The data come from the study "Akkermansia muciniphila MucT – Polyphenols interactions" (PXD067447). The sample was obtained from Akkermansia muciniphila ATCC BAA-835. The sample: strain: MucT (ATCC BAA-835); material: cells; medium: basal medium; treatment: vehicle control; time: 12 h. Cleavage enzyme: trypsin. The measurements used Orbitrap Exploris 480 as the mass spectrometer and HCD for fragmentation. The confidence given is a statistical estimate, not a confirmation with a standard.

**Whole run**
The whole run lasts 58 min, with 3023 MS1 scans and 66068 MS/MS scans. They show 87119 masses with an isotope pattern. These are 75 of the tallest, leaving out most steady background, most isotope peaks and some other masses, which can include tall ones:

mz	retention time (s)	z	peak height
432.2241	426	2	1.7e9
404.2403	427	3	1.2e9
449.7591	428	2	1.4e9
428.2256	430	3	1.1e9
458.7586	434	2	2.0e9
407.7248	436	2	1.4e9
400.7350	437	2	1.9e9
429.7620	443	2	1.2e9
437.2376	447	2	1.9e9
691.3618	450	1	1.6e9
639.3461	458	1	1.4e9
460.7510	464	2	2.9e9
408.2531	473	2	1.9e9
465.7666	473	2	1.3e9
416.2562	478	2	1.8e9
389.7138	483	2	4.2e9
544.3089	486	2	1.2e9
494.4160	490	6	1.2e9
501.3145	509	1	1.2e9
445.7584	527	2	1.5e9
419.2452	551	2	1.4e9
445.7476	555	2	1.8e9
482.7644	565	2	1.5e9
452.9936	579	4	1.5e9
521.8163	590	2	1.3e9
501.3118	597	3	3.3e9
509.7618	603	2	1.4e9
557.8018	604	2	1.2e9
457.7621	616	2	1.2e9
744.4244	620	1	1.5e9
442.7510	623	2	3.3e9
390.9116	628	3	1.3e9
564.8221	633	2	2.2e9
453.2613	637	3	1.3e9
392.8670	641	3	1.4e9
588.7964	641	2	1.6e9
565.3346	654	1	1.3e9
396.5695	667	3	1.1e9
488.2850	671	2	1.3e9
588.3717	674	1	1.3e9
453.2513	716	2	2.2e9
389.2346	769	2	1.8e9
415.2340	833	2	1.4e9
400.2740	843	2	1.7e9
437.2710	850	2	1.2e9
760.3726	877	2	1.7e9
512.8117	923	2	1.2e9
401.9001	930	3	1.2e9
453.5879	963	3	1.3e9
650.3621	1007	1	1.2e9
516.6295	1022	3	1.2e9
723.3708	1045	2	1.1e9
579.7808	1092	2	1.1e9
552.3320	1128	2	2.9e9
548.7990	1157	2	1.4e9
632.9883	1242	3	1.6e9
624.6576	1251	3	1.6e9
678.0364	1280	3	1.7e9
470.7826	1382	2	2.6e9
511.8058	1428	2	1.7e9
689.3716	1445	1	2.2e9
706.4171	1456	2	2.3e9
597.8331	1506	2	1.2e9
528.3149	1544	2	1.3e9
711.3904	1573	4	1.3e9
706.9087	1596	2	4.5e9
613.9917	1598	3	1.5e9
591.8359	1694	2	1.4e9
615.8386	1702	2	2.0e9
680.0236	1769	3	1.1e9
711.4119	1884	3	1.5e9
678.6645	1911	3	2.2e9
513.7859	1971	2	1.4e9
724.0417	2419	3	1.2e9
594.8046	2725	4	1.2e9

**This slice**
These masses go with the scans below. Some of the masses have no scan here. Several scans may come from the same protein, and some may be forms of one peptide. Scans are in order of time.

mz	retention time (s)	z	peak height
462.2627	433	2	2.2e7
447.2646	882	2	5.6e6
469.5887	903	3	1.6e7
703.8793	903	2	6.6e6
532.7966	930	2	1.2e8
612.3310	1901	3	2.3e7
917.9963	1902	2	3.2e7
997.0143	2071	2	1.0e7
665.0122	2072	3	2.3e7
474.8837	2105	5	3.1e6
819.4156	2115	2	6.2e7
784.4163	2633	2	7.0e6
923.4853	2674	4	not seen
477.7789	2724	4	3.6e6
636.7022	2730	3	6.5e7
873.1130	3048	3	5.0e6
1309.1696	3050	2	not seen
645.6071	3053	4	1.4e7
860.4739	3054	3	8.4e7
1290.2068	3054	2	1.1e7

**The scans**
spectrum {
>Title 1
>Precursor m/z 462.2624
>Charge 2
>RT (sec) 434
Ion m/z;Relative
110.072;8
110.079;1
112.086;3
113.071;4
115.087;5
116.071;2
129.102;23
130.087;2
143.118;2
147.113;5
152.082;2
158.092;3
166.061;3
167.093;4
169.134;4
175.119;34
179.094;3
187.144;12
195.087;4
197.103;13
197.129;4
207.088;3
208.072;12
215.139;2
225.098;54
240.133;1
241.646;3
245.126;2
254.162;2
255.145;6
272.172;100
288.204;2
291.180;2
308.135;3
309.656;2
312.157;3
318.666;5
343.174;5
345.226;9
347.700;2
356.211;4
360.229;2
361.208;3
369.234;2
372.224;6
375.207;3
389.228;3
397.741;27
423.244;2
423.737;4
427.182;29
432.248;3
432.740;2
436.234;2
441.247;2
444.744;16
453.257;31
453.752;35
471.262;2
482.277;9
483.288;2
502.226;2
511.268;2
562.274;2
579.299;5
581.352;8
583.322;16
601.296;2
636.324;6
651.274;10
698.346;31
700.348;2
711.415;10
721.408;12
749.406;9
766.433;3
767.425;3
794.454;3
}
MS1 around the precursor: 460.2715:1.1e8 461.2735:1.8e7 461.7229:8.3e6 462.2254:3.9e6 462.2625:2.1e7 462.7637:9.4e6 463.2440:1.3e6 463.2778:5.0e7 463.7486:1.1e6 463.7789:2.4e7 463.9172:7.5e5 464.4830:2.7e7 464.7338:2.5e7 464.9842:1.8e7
What each peak is: y1+ +R 175.119 | y2+ +I 288.204 | y3+ +G 345.226 | y4++ +H 241.646 | y5+ +V 581.352 | y5++ 291.180 | y6++ +R 369.234 | y7++ +G 397.741 | b3+ +EGR 343.174 | b5+ +VH 579.299 | b6+ +G 636.324 | b6++ 318.666 | b7+ +I 749.406 | b7++ 375.207 | y1-NH3+ 158.092 | y7-NH3++ 389.228 | b5-NH3+ 562.274 | b6-H2O++ 309.656 | a7+ 721.408 | precursor-H2O++ 453.257 | precursor-NH3++ 453.752 | imm H 110.072 | imm R-NH3 112.086
Proposed sequence: EGRVHGIR 0.99
From: Trigger factor (tig, B2UQZ3)
Probably co-isolated: SHPVDDPR, 2+, precursor 461.72. Ions: b2+ 225.098 | y2+ 272.172 | y4+ 502.226 | y5+ 601.296 | b6+ 651.274 | y6+ 698.346

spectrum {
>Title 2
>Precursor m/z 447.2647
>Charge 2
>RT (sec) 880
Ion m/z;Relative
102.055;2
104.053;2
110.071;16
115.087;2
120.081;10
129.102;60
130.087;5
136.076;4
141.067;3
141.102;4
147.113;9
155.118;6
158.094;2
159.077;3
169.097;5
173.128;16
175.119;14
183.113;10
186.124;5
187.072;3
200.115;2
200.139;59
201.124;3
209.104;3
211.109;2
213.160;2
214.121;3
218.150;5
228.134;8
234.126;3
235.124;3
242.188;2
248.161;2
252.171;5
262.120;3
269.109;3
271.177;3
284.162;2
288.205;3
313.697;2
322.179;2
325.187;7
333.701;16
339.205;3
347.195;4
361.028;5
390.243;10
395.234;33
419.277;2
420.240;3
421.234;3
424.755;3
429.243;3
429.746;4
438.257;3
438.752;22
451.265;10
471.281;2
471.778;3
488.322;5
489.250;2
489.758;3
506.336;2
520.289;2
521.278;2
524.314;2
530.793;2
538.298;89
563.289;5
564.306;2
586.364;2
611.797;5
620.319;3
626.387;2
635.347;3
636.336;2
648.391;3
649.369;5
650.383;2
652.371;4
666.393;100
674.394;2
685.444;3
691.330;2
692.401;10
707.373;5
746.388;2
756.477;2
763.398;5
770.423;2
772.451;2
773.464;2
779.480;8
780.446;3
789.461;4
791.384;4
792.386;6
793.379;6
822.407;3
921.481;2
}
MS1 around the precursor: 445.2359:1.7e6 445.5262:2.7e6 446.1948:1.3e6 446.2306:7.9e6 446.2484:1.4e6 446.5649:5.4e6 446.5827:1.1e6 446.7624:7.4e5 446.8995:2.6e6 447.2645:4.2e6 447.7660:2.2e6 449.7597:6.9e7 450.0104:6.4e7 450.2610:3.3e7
What each peak is: y1+ +R 175.119 | y2+ +I 288.205 | y3+ +Y 451.265 | y4+ +S 538.298 | y5+ +K 666.393 | y5++ 333.701 | y6+ +L 779.480 | y6++ 390.243 | b2+ +NL 228.134 | y1-NH3+ 158.094 | y2-NH3+ 271.177 | y4-H2O+ 520.289 | y5-NH3+ 649.369 | y5-NH3++ 325.187 | b2-NH3+ 211.109 | b3-NH3+ 339.205 | a2+ 200.139 | precursor-H2O++ 438.257 | precursor-NH3++ 438.752 | int. LK 242.188 | imm Y 136.076
Proposed sequence: NLKSYIR 0.99
From: Trigger factor (tig, B2UQZ3)

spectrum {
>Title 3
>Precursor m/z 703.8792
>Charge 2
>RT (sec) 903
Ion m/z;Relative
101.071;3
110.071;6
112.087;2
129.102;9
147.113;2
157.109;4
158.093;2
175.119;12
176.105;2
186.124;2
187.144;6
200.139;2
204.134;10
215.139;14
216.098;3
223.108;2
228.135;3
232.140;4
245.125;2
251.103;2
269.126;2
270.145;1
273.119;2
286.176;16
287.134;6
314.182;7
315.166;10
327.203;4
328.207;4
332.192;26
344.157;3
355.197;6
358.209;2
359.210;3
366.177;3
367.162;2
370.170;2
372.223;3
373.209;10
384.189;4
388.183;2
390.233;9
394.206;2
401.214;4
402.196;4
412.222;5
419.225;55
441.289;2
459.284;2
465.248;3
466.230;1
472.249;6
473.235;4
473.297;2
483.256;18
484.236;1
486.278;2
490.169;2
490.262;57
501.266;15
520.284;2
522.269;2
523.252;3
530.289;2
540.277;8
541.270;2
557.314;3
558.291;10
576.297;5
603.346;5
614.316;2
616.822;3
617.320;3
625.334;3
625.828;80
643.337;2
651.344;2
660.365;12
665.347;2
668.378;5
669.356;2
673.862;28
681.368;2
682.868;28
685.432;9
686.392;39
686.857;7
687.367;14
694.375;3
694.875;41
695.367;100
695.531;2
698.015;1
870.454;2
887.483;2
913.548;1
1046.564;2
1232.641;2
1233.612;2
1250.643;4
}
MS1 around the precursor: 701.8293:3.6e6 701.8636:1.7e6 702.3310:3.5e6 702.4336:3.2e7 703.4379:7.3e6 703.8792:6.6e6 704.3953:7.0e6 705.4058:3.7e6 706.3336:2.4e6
What each peak is: y1+ +R 175.119 | y2+ +G 232.140 | y7+ 887.483 | y10++ +YIR 660.365 | b2+ +SY 251.103 | b4+ +IR 520.284 | b8+ 1046.564 | b10+ +EG 1232.641 | b10++ 616.822 | y1-H2O+ 157.109 | y1-NH3+ 158.093 | y3-NH3+ 344.157 | y7-NH3+ 870.454 | a2+ 223.108 | precursor-H2O++ 694.875 | precursor-NH3++ 695.367 | imm Q 101.071 | imm R-NH3 112.087 | b10++ isotope 617.320
Proposed sequence: SYIRELQREGR 0.99
From: Trigger factor (tig, B2UQZ3)

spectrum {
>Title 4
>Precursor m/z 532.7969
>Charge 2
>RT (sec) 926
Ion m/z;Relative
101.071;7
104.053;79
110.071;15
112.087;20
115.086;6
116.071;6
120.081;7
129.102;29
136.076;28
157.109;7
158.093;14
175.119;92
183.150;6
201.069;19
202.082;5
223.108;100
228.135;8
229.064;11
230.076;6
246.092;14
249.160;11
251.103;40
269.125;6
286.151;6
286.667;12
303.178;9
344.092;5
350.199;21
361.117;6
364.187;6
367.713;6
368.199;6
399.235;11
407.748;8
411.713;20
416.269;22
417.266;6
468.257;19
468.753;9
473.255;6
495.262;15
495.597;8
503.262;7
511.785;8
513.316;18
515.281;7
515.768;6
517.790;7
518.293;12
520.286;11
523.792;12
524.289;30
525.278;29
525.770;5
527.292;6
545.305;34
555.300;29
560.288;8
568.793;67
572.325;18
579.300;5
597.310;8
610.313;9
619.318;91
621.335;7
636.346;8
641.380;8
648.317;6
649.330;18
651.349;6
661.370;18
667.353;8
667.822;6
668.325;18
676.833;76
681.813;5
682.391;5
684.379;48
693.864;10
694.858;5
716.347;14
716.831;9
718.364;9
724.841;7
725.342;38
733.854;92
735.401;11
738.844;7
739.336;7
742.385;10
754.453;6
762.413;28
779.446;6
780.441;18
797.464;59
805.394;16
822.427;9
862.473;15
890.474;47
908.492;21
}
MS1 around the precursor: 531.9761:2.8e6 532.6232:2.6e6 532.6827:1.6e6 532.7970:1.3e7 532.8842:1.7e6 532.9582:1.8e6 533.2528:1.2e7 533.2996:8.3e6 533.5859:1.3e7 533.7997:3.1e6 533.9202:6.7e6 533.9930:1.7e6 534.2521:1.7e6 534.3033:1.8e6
Relative to scan 3, this peptide measures about 342.16 Da lighter. Recurring here: that scan's b2+, b4+ and y1+. Shifted by that mass: scan 3's b10+ to 890.474 (b7+ here).
What each peak is: y1+ +R 175.119 | y2+ +Q 303.178 | y4+ +EL 545.305 | y6++ +IR 407.748 | b2+ +SY 251.103 | b3+ +I 364.187 | b4+ +R 520.286 | b5+ +E 649.330 | b6+ +L 762.413 | b7+ +Q 890.474 | y1-H2O+ 157.109 | y1-NH3+ 158.093 | y2-NH3+ 286.151 | y3-NH3+ 399.235 | y4-H2O+ 527.292 | y5-NH3+ 684.379 | y6-NH3+ 797.464 | b4-NH3+ 503.262 | a2+ 223.108 | a5+ 621.335 | a7+ 862.473 | precursor-H2O++ 523.792 | precursor-NH3++ 524.289 | imm Q 101.071 | imm R-NH3 112.087 | imm Y 136.076
Proposed sequence: SYIRELQR 0.99
From: Trigger factor (tig, B2UQZ3)

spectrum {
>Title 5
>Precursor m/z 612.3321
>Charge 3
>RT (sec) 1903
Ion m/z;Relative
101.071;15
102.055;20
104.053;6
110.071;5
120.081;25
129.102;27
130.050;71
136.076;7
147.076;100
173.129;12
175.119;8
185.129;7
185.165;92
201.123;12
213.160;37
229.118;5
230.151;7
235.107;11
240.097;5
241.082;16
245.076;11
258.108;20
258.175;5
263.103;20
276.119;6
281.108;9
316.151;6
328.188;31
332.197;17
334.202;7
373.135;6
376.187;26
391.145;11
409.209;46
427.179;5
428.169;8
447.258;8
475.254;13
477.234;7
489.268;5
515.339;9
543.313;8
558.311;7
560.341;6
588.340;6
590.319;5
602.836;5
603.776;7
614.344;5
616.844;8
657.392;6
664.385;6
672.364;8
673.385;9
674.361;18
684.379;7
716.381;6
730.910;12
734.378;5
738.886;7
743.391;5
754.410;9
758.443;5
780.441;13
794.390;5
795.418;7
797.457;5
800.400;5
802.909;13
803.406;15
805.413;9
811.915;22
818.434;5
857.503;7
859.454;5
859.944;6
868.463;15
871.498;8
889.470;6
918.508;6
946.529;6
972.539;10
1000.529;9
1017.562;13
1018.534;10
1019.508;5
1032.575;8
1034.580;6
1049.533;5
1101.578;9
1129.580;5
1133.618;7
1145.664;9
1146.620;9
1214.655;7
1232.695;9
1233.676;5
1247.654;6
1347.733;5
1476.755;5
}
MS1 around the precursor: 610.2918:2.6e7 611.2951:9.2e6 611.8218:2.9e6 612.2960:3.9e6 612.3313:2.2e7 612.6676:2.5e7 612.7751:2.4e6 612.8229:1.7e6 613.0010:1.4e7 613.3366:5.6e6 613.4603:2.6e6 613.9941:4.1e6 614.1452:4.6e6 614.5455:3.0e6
What each peak is: y1+ +Q 147.076 | y2+ +E 276.119 | y3+ +D 391.145 | y7+ 818.434 | y8+ +A 889.470 | y10+ +KE 1146.620 | y11+ +T 1247.654 | y13++ +FL 754.410 | y14++ +D 811.915 | y15++ +L 868.463 | b2+ +VL 213.160 | b3+ +D 328.188 | b4+ +F 475.254 | b5+ +L 588.340 | b8+ +TKE 946.529 | b9+ +A 1017.562 | b10+ +K 1145.664 | b12++ +VT 673.385 | b14++ +VD 780.441 | y1-NH3+ 130.050 | y2-H2O+ 258.108 | y3-H2O+ 373.135 | y7-H2O+ 800.400 | y10-NH3+ 1129.580 | y12-NH3++ 672.364 | y14-H2O++ 802.909 | y14-NH3++ 803.406 | y15-H2O++ 859.454 | y15-NH3++ 859.944 | b9-NH3+ 1000.529 | b11-NH3++ 614.344 | b12-H2O++ 664.385 | a2+ 185.165 | a4+ 447.258 | int. VT-CO 173.129 | int. VT 201.123 | int. LD 229.118 | int. TK 230.151 | int. DF-CO 235.107 | int. DE 245.076 | int. DF 263.103 | int. TVD 316.151 | int. LDF 376.187 | int. DFLT 477.234 | imm Q 101.071 | imm E 102.055 | imm F 120.081
Proposed sequence: VLDFLTKEAKVTVDEQ 0.99
From: Trigger factor (tig, B2UQZ3)

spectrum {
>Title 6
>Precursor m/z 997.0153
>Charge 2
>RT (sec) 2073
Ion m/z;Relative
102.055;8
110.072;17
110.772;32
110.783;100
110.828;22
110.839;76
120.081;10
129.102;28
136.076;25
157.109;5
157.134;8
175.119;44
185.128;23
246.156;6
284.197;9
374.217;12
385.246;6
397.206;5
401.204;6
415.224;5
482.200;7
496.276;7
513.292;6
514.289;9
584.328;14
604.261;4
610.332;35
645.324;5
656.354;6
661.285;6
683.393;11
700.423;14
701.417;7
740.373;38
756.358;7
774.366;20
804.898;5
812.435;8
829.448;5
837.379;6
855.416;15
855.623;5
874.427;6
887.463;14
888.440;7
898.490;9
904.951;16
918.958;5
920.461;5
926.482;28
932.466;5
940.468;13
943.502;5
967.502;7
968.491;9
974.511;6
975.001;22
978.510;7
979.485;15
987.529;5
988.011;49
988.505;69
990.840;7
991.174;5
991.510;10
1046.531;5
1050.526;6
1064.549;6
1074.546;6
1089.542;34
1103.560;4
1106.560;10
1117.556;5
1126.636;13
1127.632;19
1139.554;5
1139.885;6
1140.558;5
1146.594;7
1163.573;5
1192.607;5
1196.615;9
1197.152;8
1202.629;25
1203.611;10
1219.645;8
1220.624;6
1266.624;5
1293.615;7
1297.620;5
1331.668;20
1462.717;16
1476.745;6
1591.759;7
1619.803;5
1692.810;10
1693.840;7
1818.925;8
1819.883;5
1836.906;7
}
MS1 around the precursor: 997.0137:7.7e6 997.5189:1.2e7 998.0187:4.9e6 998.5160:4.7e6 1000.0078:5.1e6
What each peak is: y1+ +R 175.119 | y2+ +A 246.156 | y3+ +Q 374.217 | y6+ +VAR 700.423 | y7+ +E 829.448 | y8+ +N 943.502 | y9+ +Y 1106.560 | y10+ +L 1219.645 | y10++ 610.332 | y12++ +ME 740.373 | y13++ +E 804.898 | y14++ +T 855.416 | y15++ +V 904.951 | y16++ +A 940.468 | b2+ +IA 185.128 | b3+ +V 284.197 | b4+ +T 385.246 | b5+ +E 514.289 | b6+ +M 645.324 | b7+ +E 774.366 | b8+ +L 887.463 | b9+ +Y 1050.526 | b11+ +NE 1293.615 | b14+ +VAR 1619.803 | b15++ +Q 874.427 | b16+ +A 1818.925 | y1-H2O+ 157.109 | y4-NH3+ 513.292 | y5-NH3+ 584.328 | y6-NH3+ 683.393 | y7-NH3+ 812.435 | y8-NH3+ 926.482 | y9-NH3+ 1089.542 | y10-NH3+ 1202.629 | y11-NH3+ 1331.668 | y12-NH3+ 1462.717 | y13-NH3+ 1591.759 | y14-NH3+ 1692.810 | b5-H2O+ 496.276 | b7-H2O+ 756.358 | a2+ 157.134 | precursor-H2O++ 988.011 | precursor-NH3++ 988.505 | int. AVTE 401.204 | imm E 102.055 | imm Y 136.076
Proposed sequence: IAVTEMELYNEVARQAR 0.99
From: Trigger factor (tig, B2UQZ3)

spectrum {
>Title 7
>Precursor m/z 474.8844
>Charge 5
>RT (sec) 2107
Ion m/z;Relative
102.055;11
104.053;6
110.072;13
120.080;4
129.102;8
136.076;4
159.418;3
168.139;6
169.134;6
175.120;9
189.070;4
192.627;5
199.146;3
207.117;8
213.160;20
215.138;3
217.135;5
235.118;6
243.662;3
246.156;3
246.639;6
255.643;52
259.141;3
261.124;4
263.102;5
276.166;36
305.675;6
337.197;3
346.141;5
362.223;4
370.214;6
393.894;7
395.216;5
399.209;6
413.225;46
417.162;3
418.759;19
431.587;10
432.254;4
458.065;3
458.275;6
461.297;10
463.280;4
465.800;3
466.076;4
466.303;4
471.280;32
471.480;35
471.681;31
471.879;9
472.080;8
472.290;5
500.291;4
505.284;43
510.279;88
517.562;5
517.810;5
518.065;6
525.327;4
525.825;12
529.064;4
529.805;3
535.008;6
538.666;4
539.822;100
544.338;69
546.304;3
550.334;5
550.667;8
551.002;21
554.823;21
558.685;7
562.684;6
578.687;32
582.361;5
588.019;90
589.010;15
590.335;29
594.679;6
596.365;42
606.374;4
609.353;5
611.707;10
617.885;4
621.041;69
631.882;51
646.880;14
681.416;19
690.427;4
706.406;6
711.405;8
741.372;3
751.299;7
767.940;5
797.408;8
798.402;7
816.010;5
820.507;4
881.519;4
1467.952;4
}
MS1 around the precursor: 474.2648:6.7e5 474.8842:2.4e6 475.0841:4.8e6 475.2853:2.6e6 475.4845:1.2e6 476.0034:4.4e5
What each peak is: -
Proposed sequence: no peptide assigned

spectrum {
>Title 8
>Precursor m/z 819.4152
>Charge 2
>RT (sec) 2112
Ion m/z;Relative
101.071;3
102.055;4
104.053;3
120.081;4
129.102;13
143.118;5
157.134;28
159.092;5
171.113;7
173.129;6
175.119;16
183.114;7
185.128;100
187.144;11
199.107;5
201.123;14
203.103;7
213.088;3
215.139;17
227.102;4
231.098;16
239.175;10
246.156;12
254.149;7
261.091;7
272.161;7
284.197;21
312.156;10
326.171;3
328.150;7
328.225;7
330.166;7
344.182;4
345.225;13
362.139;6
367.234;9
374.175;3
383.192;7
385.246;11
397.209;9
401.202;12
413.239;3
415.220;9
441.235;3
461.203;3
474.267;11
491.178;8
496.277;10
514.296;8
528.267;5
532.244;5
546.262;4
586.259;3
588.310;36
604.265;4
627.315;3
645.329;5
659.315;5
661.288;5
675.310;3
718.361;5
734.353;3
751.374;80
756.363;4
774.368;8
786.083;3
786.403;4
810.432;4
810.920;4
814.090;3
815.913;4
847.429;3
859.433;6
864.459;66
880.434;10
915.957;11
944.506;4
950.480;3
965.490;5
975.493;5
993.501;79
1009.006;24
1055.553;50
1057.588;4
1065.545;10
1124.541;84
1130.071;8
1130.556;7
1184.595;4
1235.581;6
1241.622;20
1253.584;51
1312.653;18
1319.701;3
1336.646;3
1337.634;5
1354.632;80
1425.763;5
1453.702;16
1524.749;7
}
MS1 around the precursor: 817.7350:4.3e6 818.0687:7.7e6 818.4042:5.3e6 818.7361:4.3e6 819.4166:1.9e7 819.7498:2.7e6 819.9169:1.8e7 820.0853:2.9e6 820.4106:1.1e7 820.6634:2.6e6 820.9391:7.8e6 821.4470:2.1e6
Against scan 6, the neutral mass is about 355.20 Da lighter. The peaks in common include scan 6's b2+, b3+, b4+, b6+, b7+, y1+ and y2+. Shifted by that mass: that scan's y6+ to 345.225 (y3+ here), y8+ to 588.310 (y5+ here), y9+ to 751.374 (y6+ here), y10+ to 864.459 (y7+ here).
What each peak is: y1+ +R 175.119 | y2+ +A 246.156 | y3+ +V 345.225 | y4+ +E 474.267 | y5+ +N 588.310 | y6+ +Y 751.374 | y7+ +L 864.459 | y8+ +E 993.501 | y9+ +M 1124.541 | y10+ +E 1253.584 | y11+ +T 1354.632 | y12+ +V 1453.702 | y13+ +A 1524.749 | b2+ +IA 185.128 | b3+ +V 284.197 | b4+ +T 385.246 | b6+ +EM 645.329 | b7+ +E 774.368 | y6-NH3+ 734.353 | y7-NH3+ 847.429 | y8-H2O+ 975.493 | y10-H2O+ 1235.581 | b4-H2O+ 367.234 | b5-H2O+ 496.277 | b6-H2O+ 627.315 | b7-H2O+ 756.363 | a2+ 157.134 | int. AV-CO 143.118 | int. AV 171.113 | int. VT-CO 173.129 | int. VT-H2O 183.114 | int. VT 201.123 | int. TE-CO 203.103 | int. TE-H2O 213.088 | int. TE 231.098 | int. AVT-H2O 254.149 | int. EM 261.091 | int. AVT 272.161 | int. VTE-H2O 312.156 | int. VTE 330.166 | int. TEM 362.139 | int. MEL 374.175 | int. AVTE 401.202 | int. TEME 491.178 | imm E 102.055 | imm M 104.053
Proposed sequence: IAVTEMELYNEVAR 0.99
From: Trigger factor (tig, B2UQZ3)

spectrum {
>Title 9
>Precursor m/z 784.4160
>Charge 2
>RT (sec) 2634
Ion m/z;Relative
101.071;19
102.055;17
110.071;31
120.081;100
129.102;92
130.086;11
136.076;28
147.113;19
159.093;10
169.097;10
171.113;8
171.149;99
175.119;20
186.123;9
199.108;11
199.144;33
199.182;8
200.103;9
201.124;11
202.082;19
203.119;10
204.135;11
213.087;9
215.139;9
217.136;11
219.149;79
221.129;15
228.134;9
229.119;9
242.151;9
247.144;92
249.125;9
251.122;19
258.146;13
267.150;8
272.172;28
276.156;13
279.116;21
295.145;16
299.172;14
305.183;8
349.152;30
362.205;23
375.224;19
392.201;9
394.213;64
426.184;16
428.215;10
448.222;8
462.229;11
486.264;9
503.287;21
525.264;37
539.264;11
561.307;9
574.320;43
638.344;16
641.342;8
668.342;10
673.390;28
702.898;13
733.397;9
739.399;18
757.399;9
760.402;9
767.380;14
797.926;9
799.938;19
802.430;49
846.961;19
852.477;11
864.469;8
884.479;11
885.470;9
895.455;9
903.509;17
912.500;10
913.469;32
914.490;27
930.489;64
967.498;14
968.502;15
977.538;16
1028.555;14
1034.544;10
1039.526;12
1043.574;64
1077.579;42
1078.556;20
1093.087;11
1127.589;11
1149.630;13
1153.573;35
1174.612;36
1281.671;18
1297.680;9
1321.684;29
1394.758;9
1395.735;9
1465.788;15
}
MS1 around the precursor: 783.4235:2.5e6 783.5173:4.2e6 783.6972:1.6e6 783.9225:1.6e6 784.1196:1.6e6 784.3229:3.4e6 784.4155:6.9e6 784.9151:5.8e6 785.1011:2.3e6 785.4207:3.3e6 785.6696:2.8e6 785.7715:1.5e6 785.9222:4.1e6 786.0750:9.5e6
What each peak is: y1+ +K 147.113 | y2+ +E 276.156 | y3+ +V 375.224 | y4+ +Q 503.287 | y5+ +A 574.320 | y6+ +V 673.390 | y7+ +E 802.430 | y8+ +Q 930.489 | y9+ +L 1043.574 | y10+ +M 1174.612 | y11+ +F 1321.684 | b2+ +VF 247.144 | b3+ +F 394.213 | b5+ +ML 638.344 | y1-H2O+ 129.102 | y1-NH3+ 130.086 | y2-H2O+ 258.146 | y8-NH3+ 913.469 | a2+ 219.149 | int. VAQ 299.172 | int. FML 392.201 | int. FFM 426.184 | int. QEVA 428.215 | imm Q 101.071 | imm E 102.055 | imm F 120.081
Proposed sequence: VFFMLQEVAQVEK 0.99
From: Trigger factor (tig, B2UQZ3)

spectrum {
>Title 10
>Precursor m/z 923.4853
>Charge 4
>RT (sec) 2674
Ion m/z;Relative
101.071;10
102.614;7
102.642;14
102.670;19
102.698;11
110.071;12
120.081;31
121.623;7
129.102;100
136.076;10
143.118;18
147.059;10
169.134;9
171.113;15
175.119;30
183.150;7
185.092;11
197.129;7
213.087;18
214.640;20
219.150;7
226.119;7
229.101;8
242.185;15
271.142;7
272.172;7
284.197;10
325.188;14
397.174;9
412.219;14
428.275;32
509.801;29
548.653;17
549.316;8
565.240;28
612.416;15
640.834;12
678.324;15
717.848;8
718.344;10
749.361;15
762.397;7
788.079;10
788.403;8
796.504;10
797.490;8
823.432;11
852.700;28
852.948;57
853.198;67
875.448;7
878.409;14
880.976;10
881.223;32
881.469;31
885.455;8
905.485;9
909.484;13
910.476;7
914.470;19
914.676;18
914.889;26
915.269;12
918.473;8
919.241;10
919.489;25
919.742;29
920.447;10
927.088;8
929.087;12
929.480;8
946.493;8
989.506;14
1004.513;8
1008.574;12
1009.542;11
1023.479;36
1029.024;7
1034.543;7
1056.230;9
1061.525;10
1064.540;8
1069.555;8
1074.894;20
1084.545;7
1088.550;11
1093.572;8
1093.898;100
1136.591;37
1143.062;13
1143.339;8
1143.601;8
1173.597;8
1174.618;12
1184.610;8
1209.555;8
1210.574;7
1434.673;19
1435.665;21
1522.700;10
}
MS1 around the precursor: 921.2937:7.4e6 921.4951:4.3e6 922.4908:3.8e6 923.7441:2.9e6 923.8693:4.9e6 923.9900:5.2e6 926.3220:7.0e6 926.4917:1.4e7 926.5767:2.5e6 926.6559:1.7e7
What each peak is: y1+ +R 175.119 | y9+ 1034.543 | y16++ 929.480 | y21++ 1173.597 | y30+++ 1136.591 | b3+ +LLG 284.197 | b9+ 1004.513 | b10+ +G 1061.525 | b15++ 823.432 | y8-H2O+ 919.489 | imm Q 101.071 | imm H 110.071 | imm F 120.081
Proposed sequence: LLGMNLQFSGRQVSNTSERSHSARPKHIPPCSR 0.35
From: Uncharacterized protein (AMLFYP55_01434, A0A6N2VG25), if the peptide is right

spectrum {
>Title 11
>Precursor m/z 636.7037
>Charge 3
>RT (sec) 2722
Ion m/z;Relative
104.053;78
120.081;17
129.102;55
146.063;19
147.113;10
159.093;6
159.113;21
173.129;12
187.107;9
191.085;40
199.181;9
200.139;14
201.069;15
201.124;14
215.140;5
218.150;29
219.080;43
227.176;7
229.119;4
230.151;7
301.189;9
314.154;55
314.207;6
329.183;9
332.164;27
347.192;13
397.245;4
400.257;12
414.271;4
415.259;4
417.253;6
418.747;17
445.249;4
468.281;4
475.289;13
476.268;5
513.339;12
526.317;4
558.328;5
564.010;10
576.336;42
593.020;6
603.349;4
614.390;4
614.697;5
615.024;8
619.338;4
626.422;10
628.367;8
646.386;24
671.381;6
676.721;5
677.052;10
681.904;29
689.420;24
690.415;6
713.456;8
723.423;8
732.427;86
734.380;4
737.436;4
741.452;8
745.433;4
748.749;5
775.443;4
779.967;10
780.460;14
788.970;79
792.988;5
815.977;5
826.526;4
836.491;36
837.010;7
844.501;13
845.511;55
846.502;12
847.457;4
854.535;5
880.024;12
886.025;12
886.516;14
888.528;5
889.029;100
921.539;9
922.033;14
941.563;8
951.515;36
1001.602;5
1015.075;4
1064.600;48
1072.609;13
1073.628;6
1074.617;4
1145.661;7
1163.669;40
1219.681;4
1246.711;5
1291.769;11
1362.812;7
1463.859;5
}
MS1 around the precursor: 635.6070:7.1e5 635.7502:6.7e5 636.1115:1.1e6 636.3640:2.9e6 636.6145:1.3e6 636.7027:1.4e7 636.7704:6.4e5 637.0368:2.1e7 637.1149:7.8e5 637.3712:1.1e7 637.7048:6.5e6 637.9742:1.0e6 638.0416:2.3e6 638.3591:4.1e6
What each peak is: y1+ +K 147.113 | y2+ +A 218.150 | y3+ +E 347.192 | y4+ +K 475.289 | y5+ +T 576.336 | y6+ +L 689.420 | y7+ +F 836.491 | y7++ 418.747 | y8+ +D 951.515 | y9+ +L 1064.600 | y10+ +V 1163.669 | y11+ +K 1291.769 | y11++ 646.386 | y12+ +A 1362.812 | y12++ 681.904 | y13+ +T 1463.859 | y13++ 732.427 | y14++ +L 788.970 | y14+++ 526.317 | y15++ +L 845.511 | y15+++ 564.010 | y16++ +S 889.029 | y16+++ 593.020 | b2+ +MS 219.080 | b3+ +L 332.164 | b4+ +L 445.249 | b7+ +TAK 745.433 | b8+ +V 844.501 | b10+ +LD 1072.609 | b11+ +F 1219.681 | y1-H2O+ 129.102 | y2-H2O+ 200.139 | y2-NH3+ 201.124 | y3-H2O+ 329.183 | y5-H2O+ 558.328 | y10-H2O+ 1145.661 | y13-H2O++ 723.423 | y14-H2O++ 779.967 | y14-NH3++ 780.460 | y16-H2O++ 880.024 | b2-H2O+ 201.069 | b3-H2O+ 314.154 | a2+ 191.085 | a4+ 417.253 | int. LL-CO 199.181 | int. LT 215.140 | int. LL 227.176 | int. LD 229.119 | int. TK 230.151 | int. TAK 301.189 | int. SLL 314.207 | int. TAKV 400.257 | int. LTAK 414.271 | imm M 104.053 | imm F 120.081
Proposed sequence: MSLLTAKVLDFLTKEAK 0.99
From: Trigger factor (tig, B2UQZ3)

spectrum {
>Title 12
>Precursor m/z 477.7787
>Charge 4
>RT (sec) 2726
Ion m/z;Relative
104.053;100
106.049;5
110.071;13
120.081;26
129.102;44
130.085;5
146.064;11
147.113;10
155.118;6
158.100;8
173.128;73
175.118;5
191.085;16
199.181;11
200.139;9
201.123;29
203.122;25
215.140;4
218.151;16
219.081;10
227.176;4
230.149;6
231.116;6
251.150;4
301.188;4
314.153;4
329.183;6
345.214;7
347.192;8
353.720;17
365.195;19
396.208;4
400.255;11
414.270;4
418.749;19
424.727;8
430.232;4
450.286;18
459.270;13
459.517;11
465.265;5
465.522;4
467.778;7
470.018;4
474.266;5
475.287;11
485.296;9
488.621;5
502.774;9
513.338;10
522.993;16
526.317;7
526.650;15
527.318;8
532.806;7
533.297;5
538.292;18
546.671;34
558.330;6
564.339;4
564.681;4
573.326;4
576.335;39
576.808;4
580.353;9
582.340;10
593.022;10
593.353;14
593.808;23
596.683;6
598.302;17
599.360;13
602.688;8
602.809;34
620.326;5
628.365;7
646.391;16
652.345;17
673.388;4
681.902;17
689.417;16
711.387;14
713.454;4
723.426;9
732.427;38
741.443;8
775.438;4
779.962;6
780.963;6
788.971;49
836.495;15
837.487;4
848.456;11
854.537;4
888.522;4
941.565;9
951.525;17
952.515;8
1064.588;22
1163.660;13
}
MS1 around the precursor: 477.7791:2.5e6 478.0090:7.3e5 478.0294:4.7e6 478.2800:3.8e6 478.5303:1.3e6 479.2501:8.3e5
The same neutral mass as scan 11, in a different charge state and at about the same time. Shared peaks include that scan's y9+, y10+, y11++, y12++, y13++, y14++, y14+++ and y16+++.
What each peak is: y1+ +K 147.113 | y2+ +A 218.151 | y3+ +E 347.192 | y4+ +K 475.287 | y5+ +T 576.335 | y6+ +L 689.417 | y6++ 345.214 | y7+ +F 836.495 | y7++ 418.749 | y8+ +D 951.525 | y9+ +L 1064.588 | y9++ 532.806 | y10+ +V 1163.660 | y10++ 582.340 | y11++ +K 646.391 | y12++ +A 681.902 | y13++ +T 732.427 | y13+++ 488.621 | y14++ +L 788.971 | y14+++ 526.317 | y16+++ +SL 593.022 | b2+ +MS 219.081 | y1-H2O+ 129.102 | y1-NH3+ 130.085 | y2-H2O+ 200.139 | y2-NH3+ 201.123 | y3-H2O+ 329.183 | y5-H2O+ 558.330 | y10-H2O++ 573.326 | y12-NH3++ 673.388 | y13-H2O++ 723.426 | y14-H2O++ 779.962 | b3-H2O+ 314.153 | a2+ 191.085 | int. LL-CO 199.181 | int. LT 215.140 | int. LL 227.176 | int. TK 230.149 | int. TAK 301.188 | int. TAKV 400.255 | int. LTAK 414.270 | int. TKEA 430.232 | imm M 104.053 | imm F 120.081 | y16+++ isotope 593.353
Proposed sequence: MSLLTAKVLDFLTKEAK 0.99
From: Trigger factor (tig, B2UQZ3)

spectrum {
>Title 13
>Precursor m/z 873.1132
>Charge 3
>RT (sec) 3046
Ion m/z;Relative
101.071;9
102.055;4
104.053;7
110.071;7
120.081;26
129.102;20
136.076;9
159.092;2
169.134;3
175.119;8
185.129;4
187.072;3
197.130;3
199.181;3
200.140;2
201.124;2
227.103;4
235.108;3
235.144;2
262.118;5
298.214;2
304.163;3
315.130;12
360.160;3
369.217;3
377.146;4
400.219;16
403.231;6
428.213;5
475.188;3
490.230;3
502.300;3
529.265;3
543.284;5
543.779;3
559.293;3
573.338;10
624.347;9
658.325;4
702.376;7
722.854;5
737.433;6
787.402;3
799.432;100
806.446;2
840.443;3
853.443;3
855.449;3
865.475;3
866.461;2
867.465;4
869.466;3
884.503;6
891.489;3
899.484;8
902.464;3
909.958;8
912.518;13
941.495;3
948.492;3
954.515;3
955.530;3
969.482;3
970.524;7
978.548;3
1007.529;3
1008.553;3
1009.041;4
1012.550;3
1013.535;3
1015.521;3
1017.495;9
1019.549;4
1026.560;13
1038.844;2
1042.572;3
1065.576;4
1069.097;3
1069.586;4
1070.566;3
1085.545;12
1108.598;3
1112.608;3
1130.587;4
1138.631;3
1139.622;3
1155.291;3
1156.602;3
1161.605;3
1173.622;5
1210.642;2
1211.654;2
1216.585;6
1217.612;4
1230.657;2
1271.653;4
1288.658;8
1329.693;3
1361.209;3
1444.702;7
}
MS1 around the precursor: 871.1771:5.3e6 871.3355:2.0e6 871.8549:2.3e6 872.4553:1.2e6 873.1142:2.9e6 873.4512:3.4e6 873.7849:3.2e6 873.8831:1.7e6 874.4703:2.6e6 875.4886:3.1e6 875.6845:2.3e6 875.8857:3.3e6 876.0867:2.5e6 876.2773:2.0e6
What each peak is: y1+ +R 175.119 | y2+ +E 304.163 | y3+ +V 403.231 | y4+ +V 502.300 | y5+ +A 573.338 | y6+ +E 702.376 | y7+ +P 799.432 | y7++ 400.219 | y8+ +L 912.518 | y9+ +N 1026.560 | y10+ +F 1173.622 | y11+ +D 1288.658 | b2+ +AD 187.072 | b3+ +Q 315.130 | b4+ +I 428.213 | b5+ +T 529.265 | b8+ +EKL 899.484 | b9+ +A 970.524 | b10+ +D 1085.545 | b10++ 543.284 | b11+ +M 1216.585 | b12+ +L 1329.693 | b13+ +D 1444.702 | b13++ 722.854 | b16++ +FNL 909.958 | y9-H2O+ 1008.553 | y10-NH3+ 1156.602 | int. LA 185.129 | int. PE 227.103 | int. FN 262.118 | int. DML 360.160 | int. DFN 377.146 | int. DMLD 475.188 | int. LDFN 490.230 | imm Q 101.071 | imm E 102.055 | imm M 104.053 | imm F 120.081
Proposed sequence: ADQITEKLADMLDFNLPEAVVER 0.99
From: Trigger factor (tig, B2UQZ3)

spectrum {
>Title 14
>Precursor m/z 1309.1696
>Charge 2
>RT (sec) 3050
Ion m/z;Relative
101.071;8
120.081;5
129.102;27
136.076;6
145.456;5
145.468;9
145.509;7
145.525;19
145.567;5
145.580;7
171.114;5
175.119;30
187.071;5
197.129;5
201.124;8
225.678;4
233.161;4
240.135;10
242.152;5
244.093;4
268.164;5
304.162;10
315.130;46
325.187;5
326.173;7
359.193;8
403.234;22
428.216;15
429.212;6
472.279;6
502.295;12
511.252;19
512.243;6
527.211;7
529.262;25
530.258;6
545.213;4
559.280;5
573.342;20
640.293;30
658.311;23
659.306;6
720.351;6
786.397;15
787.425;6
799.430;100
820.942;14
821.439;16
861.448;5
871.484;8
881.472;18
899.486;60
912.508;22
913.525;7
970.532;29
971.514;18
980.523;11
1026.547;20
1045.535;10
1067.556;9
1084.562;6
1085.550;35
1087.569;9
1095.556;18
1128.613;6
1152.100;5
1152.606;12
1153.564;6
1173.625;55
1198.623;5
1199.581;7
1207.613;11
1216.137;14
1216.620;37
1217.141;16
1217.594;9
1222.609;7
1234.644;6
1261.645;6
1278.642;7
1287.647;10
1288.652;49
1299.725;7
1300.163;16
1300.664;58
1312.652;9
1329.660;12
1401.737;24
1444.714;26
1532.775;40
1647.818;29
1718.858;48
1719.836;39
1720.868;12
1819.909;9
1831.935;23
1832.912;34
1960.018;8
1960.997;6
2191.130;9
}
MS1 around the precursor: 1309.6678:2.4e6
The same neutral mass as scan 13, in a different charge state and at about the same time. Recurring here: that scan's y3+, y4+, y5+, y7+, y8+, y9+, y10+ and y11+.
What each peak is: y1+ +R 175.119 | y2+ +E 304.162 | y3+ +V 403.234 | y4+ +V 502.295 | y5+ +A 573.342 | y7+ +PE 799.430 | y8+ +L 912.508 | y9+ +N 1026.547 | y10+ +F 1173.625 | y11+ +D 1288.652 | y12+ +L 1401.737 | y13+ +M 1532.775 | y14+ +D 1647.818 | y15+ +A 1718.858 | y16+ +L 1831.935 | y17+ +K 1960.018 | y17++ 980.523 | y19++ +TE 1095.556 | y20++ +I 1152.100 | y21++ +Q 1216.137 | b2+ +AD 187.071 | b3+ +Q 315.130 | b4+ +I 428.216 | b5+ +T 529.262 | b6+ +E 658.311 | b7+ +K 786.397 | b8+ +L 899.486 | b9+ +A 970.532 | b10+ +D 1085.550 | b12+ +ML 1329.660 | b13+ +D 1444.714 | y17-H2O++ 971.514 | y21-NH3++ 1207.613 | b5-H2O+ 511.252 | b5-NH3+ 512.243 | b6-H2O+ 640.293 | b8-H2O+ 881.472 | b10-H2O+ 1067.556 | b11-NH3+ 1199.581 | b12-NH3+ 1312.652 | a8+ 871.484 | precursor-H2O++ 1300.163 | precursor-NH3++ 1300.664 | int. AV 171.114 | int. QI 242.152 | int. DQ 244.093 | int. NLP 325.187 | int. TEK 359.193 | int. ITEK 472.279 | imm Q 101.071 | imm F 120.081 | y20++ isotope 1152.606
Proposed sequence: ADQITEKLADMLDFNLPEAVVER 0.99
From: Trigger factor (tig, B2UQZ3)

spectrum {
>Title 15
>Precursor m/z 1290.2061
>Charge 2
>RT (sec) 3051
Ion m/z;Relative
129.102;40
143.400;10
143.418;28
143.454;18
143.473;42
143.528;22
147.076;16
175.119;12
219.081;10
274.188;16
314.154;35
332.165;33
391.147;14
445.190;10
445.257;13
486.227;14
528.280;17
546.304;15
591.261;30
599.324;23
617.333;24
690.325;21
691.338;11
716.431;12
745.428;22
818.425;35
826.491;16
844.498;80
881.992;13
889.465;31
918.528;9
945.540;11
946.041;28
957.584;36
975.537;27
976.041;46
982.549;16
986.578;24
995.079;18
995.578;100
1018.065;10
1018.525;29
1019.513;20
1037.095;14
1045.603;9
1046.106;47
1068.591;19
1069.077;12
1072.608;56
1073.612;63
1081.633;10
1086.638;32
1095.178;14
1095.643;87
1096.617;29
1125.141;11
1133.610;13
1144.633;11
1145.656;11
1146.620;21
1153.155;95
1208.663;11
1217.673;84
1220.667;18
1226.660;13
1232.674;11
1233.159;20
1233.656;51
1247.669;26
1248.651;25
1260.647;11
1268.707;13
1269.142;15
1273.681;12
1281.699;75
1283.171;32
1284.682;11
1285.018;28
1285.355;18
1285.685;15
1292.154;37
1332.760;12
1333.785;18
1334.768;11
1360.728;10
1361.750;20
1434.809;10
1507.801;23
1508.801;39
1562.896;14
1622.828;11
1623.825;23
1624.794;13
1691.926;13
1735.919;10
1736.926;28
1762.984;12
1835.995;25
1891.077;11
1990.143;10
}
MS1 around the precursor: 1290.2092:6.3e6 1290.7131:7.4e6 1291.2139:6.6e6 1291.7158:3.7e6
Against scan 11, the neutral mass is about 671.31 Da heavier. Recurring here: that scan's b2+, b3+, b7+, b8+ and b10+. Shifted by that mass: scan 11's y1+ to 818.425 (y7+ here), y2+ to 889.465 (y8+ here), y6+ to 1360.728 (y12+ here), y7+ to 1507.801 (y13+ here), y8+ to 1622.828 (y14+ here).
What each peak is: y1+ +Q 147.076 | y3+ +DE 391.147 | y5+ +TV 591.261 | y6+ +V 690.325 | y7+ +K 818.425 | y8+ +A 889.465 | y12+ 1360.728 | y13+ +F 1507.801 | y14+ +D 1622.828 | y15+ +L 1735.919 | b2+ +MS 219.081 | b3+ +L 332.165 | b6+ +LTA 617.333 | b7+ +K 745.428 | b8+ +V 844.498 | b9+ +L 957.584 | b10+ +D 1072.608 | b12+ +FL 1332.760 | b17++ 945.540 | b18++ +V 995.079 | b19++ +T 1045.603 | b3-H2O+ 314.154 | b5-H2O+ 528.280 | b6-H2O+ 599.324 | b8-H2O+ 826.491 | b19-NH3++ 1037.095 | b22-NH3++ 1208.663 | precursor-NH3++ 1281.699 | int. TVDE 445.190 | b10+ isotope 1073.612 | y13+ isotope 1508.801
Proposed sequence: MSLLTAKVLDFLTKEAKVTVDEQ 0.99
From: Trigger factor (tig, B2UQZ3)

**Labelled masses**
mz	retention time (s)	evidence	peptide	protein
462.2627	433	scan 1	EGRVHGIR	tig
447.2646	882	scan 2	NLKSYIR	tig
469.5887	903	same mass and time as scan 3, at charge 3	SYIRELQREGR	tig
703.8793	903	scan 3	SYIRELQREGR	tig
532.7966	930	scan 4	SYIRELQR	tig
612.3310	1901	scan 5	VLDFLTKEAKVTVDEQ	tig
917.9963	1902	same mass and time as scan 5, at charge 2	VLDFLTKEAKVTVDEQ	tig
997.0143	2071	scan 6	IAVTEMELYNEVARQAR	tig
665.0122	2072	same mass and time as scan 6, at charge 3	IAVTEMELYNEVARQAR	tig
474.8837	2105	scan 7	unlabelled	-
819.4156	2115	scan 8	IAVTEMELYNEVAR	tig
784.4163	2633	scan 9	VFFMLQEVAQVEK	tig
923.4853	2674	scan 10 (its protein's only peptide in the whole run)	LLGMNLQFSGRQVSNTSERSHSARPKHIPPCSR (only a guess)	Uncharacterized protein (A0A6N2VG25), if the peptide is right (rests on one peptide)
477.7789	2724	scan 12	MSLLTAKVLDFLTKEAK	tig
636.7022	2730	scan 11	MSLLTAKVLDFLTKEAK	tig
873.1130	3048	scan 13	ADQITEKLADMLDFNLPEAVVER	tig
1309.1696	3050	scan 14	ADQITEKLADMLDFNLPEAVVER	tig
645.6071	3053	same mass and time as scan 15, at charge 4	MSLLTAKVLDFLTKEAKVTVDEQ	tig
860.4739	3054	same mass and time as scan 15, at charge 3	MSLLTAKVLDFLTKEAKVTVDEQ	tig
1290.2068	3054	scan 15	MSLLTAKVLDFLTKEAKVTVDEQ	tig

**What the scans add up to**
- Scans 1, 2, 3, 4, 5, 6, 8, 9, 11, 12, 13, 14 and 15: 11 peptides of Trigger factor (tig, B2UQZ3). These scans cover residues 295-317, 361-390 and 395-436 of its 436 residues.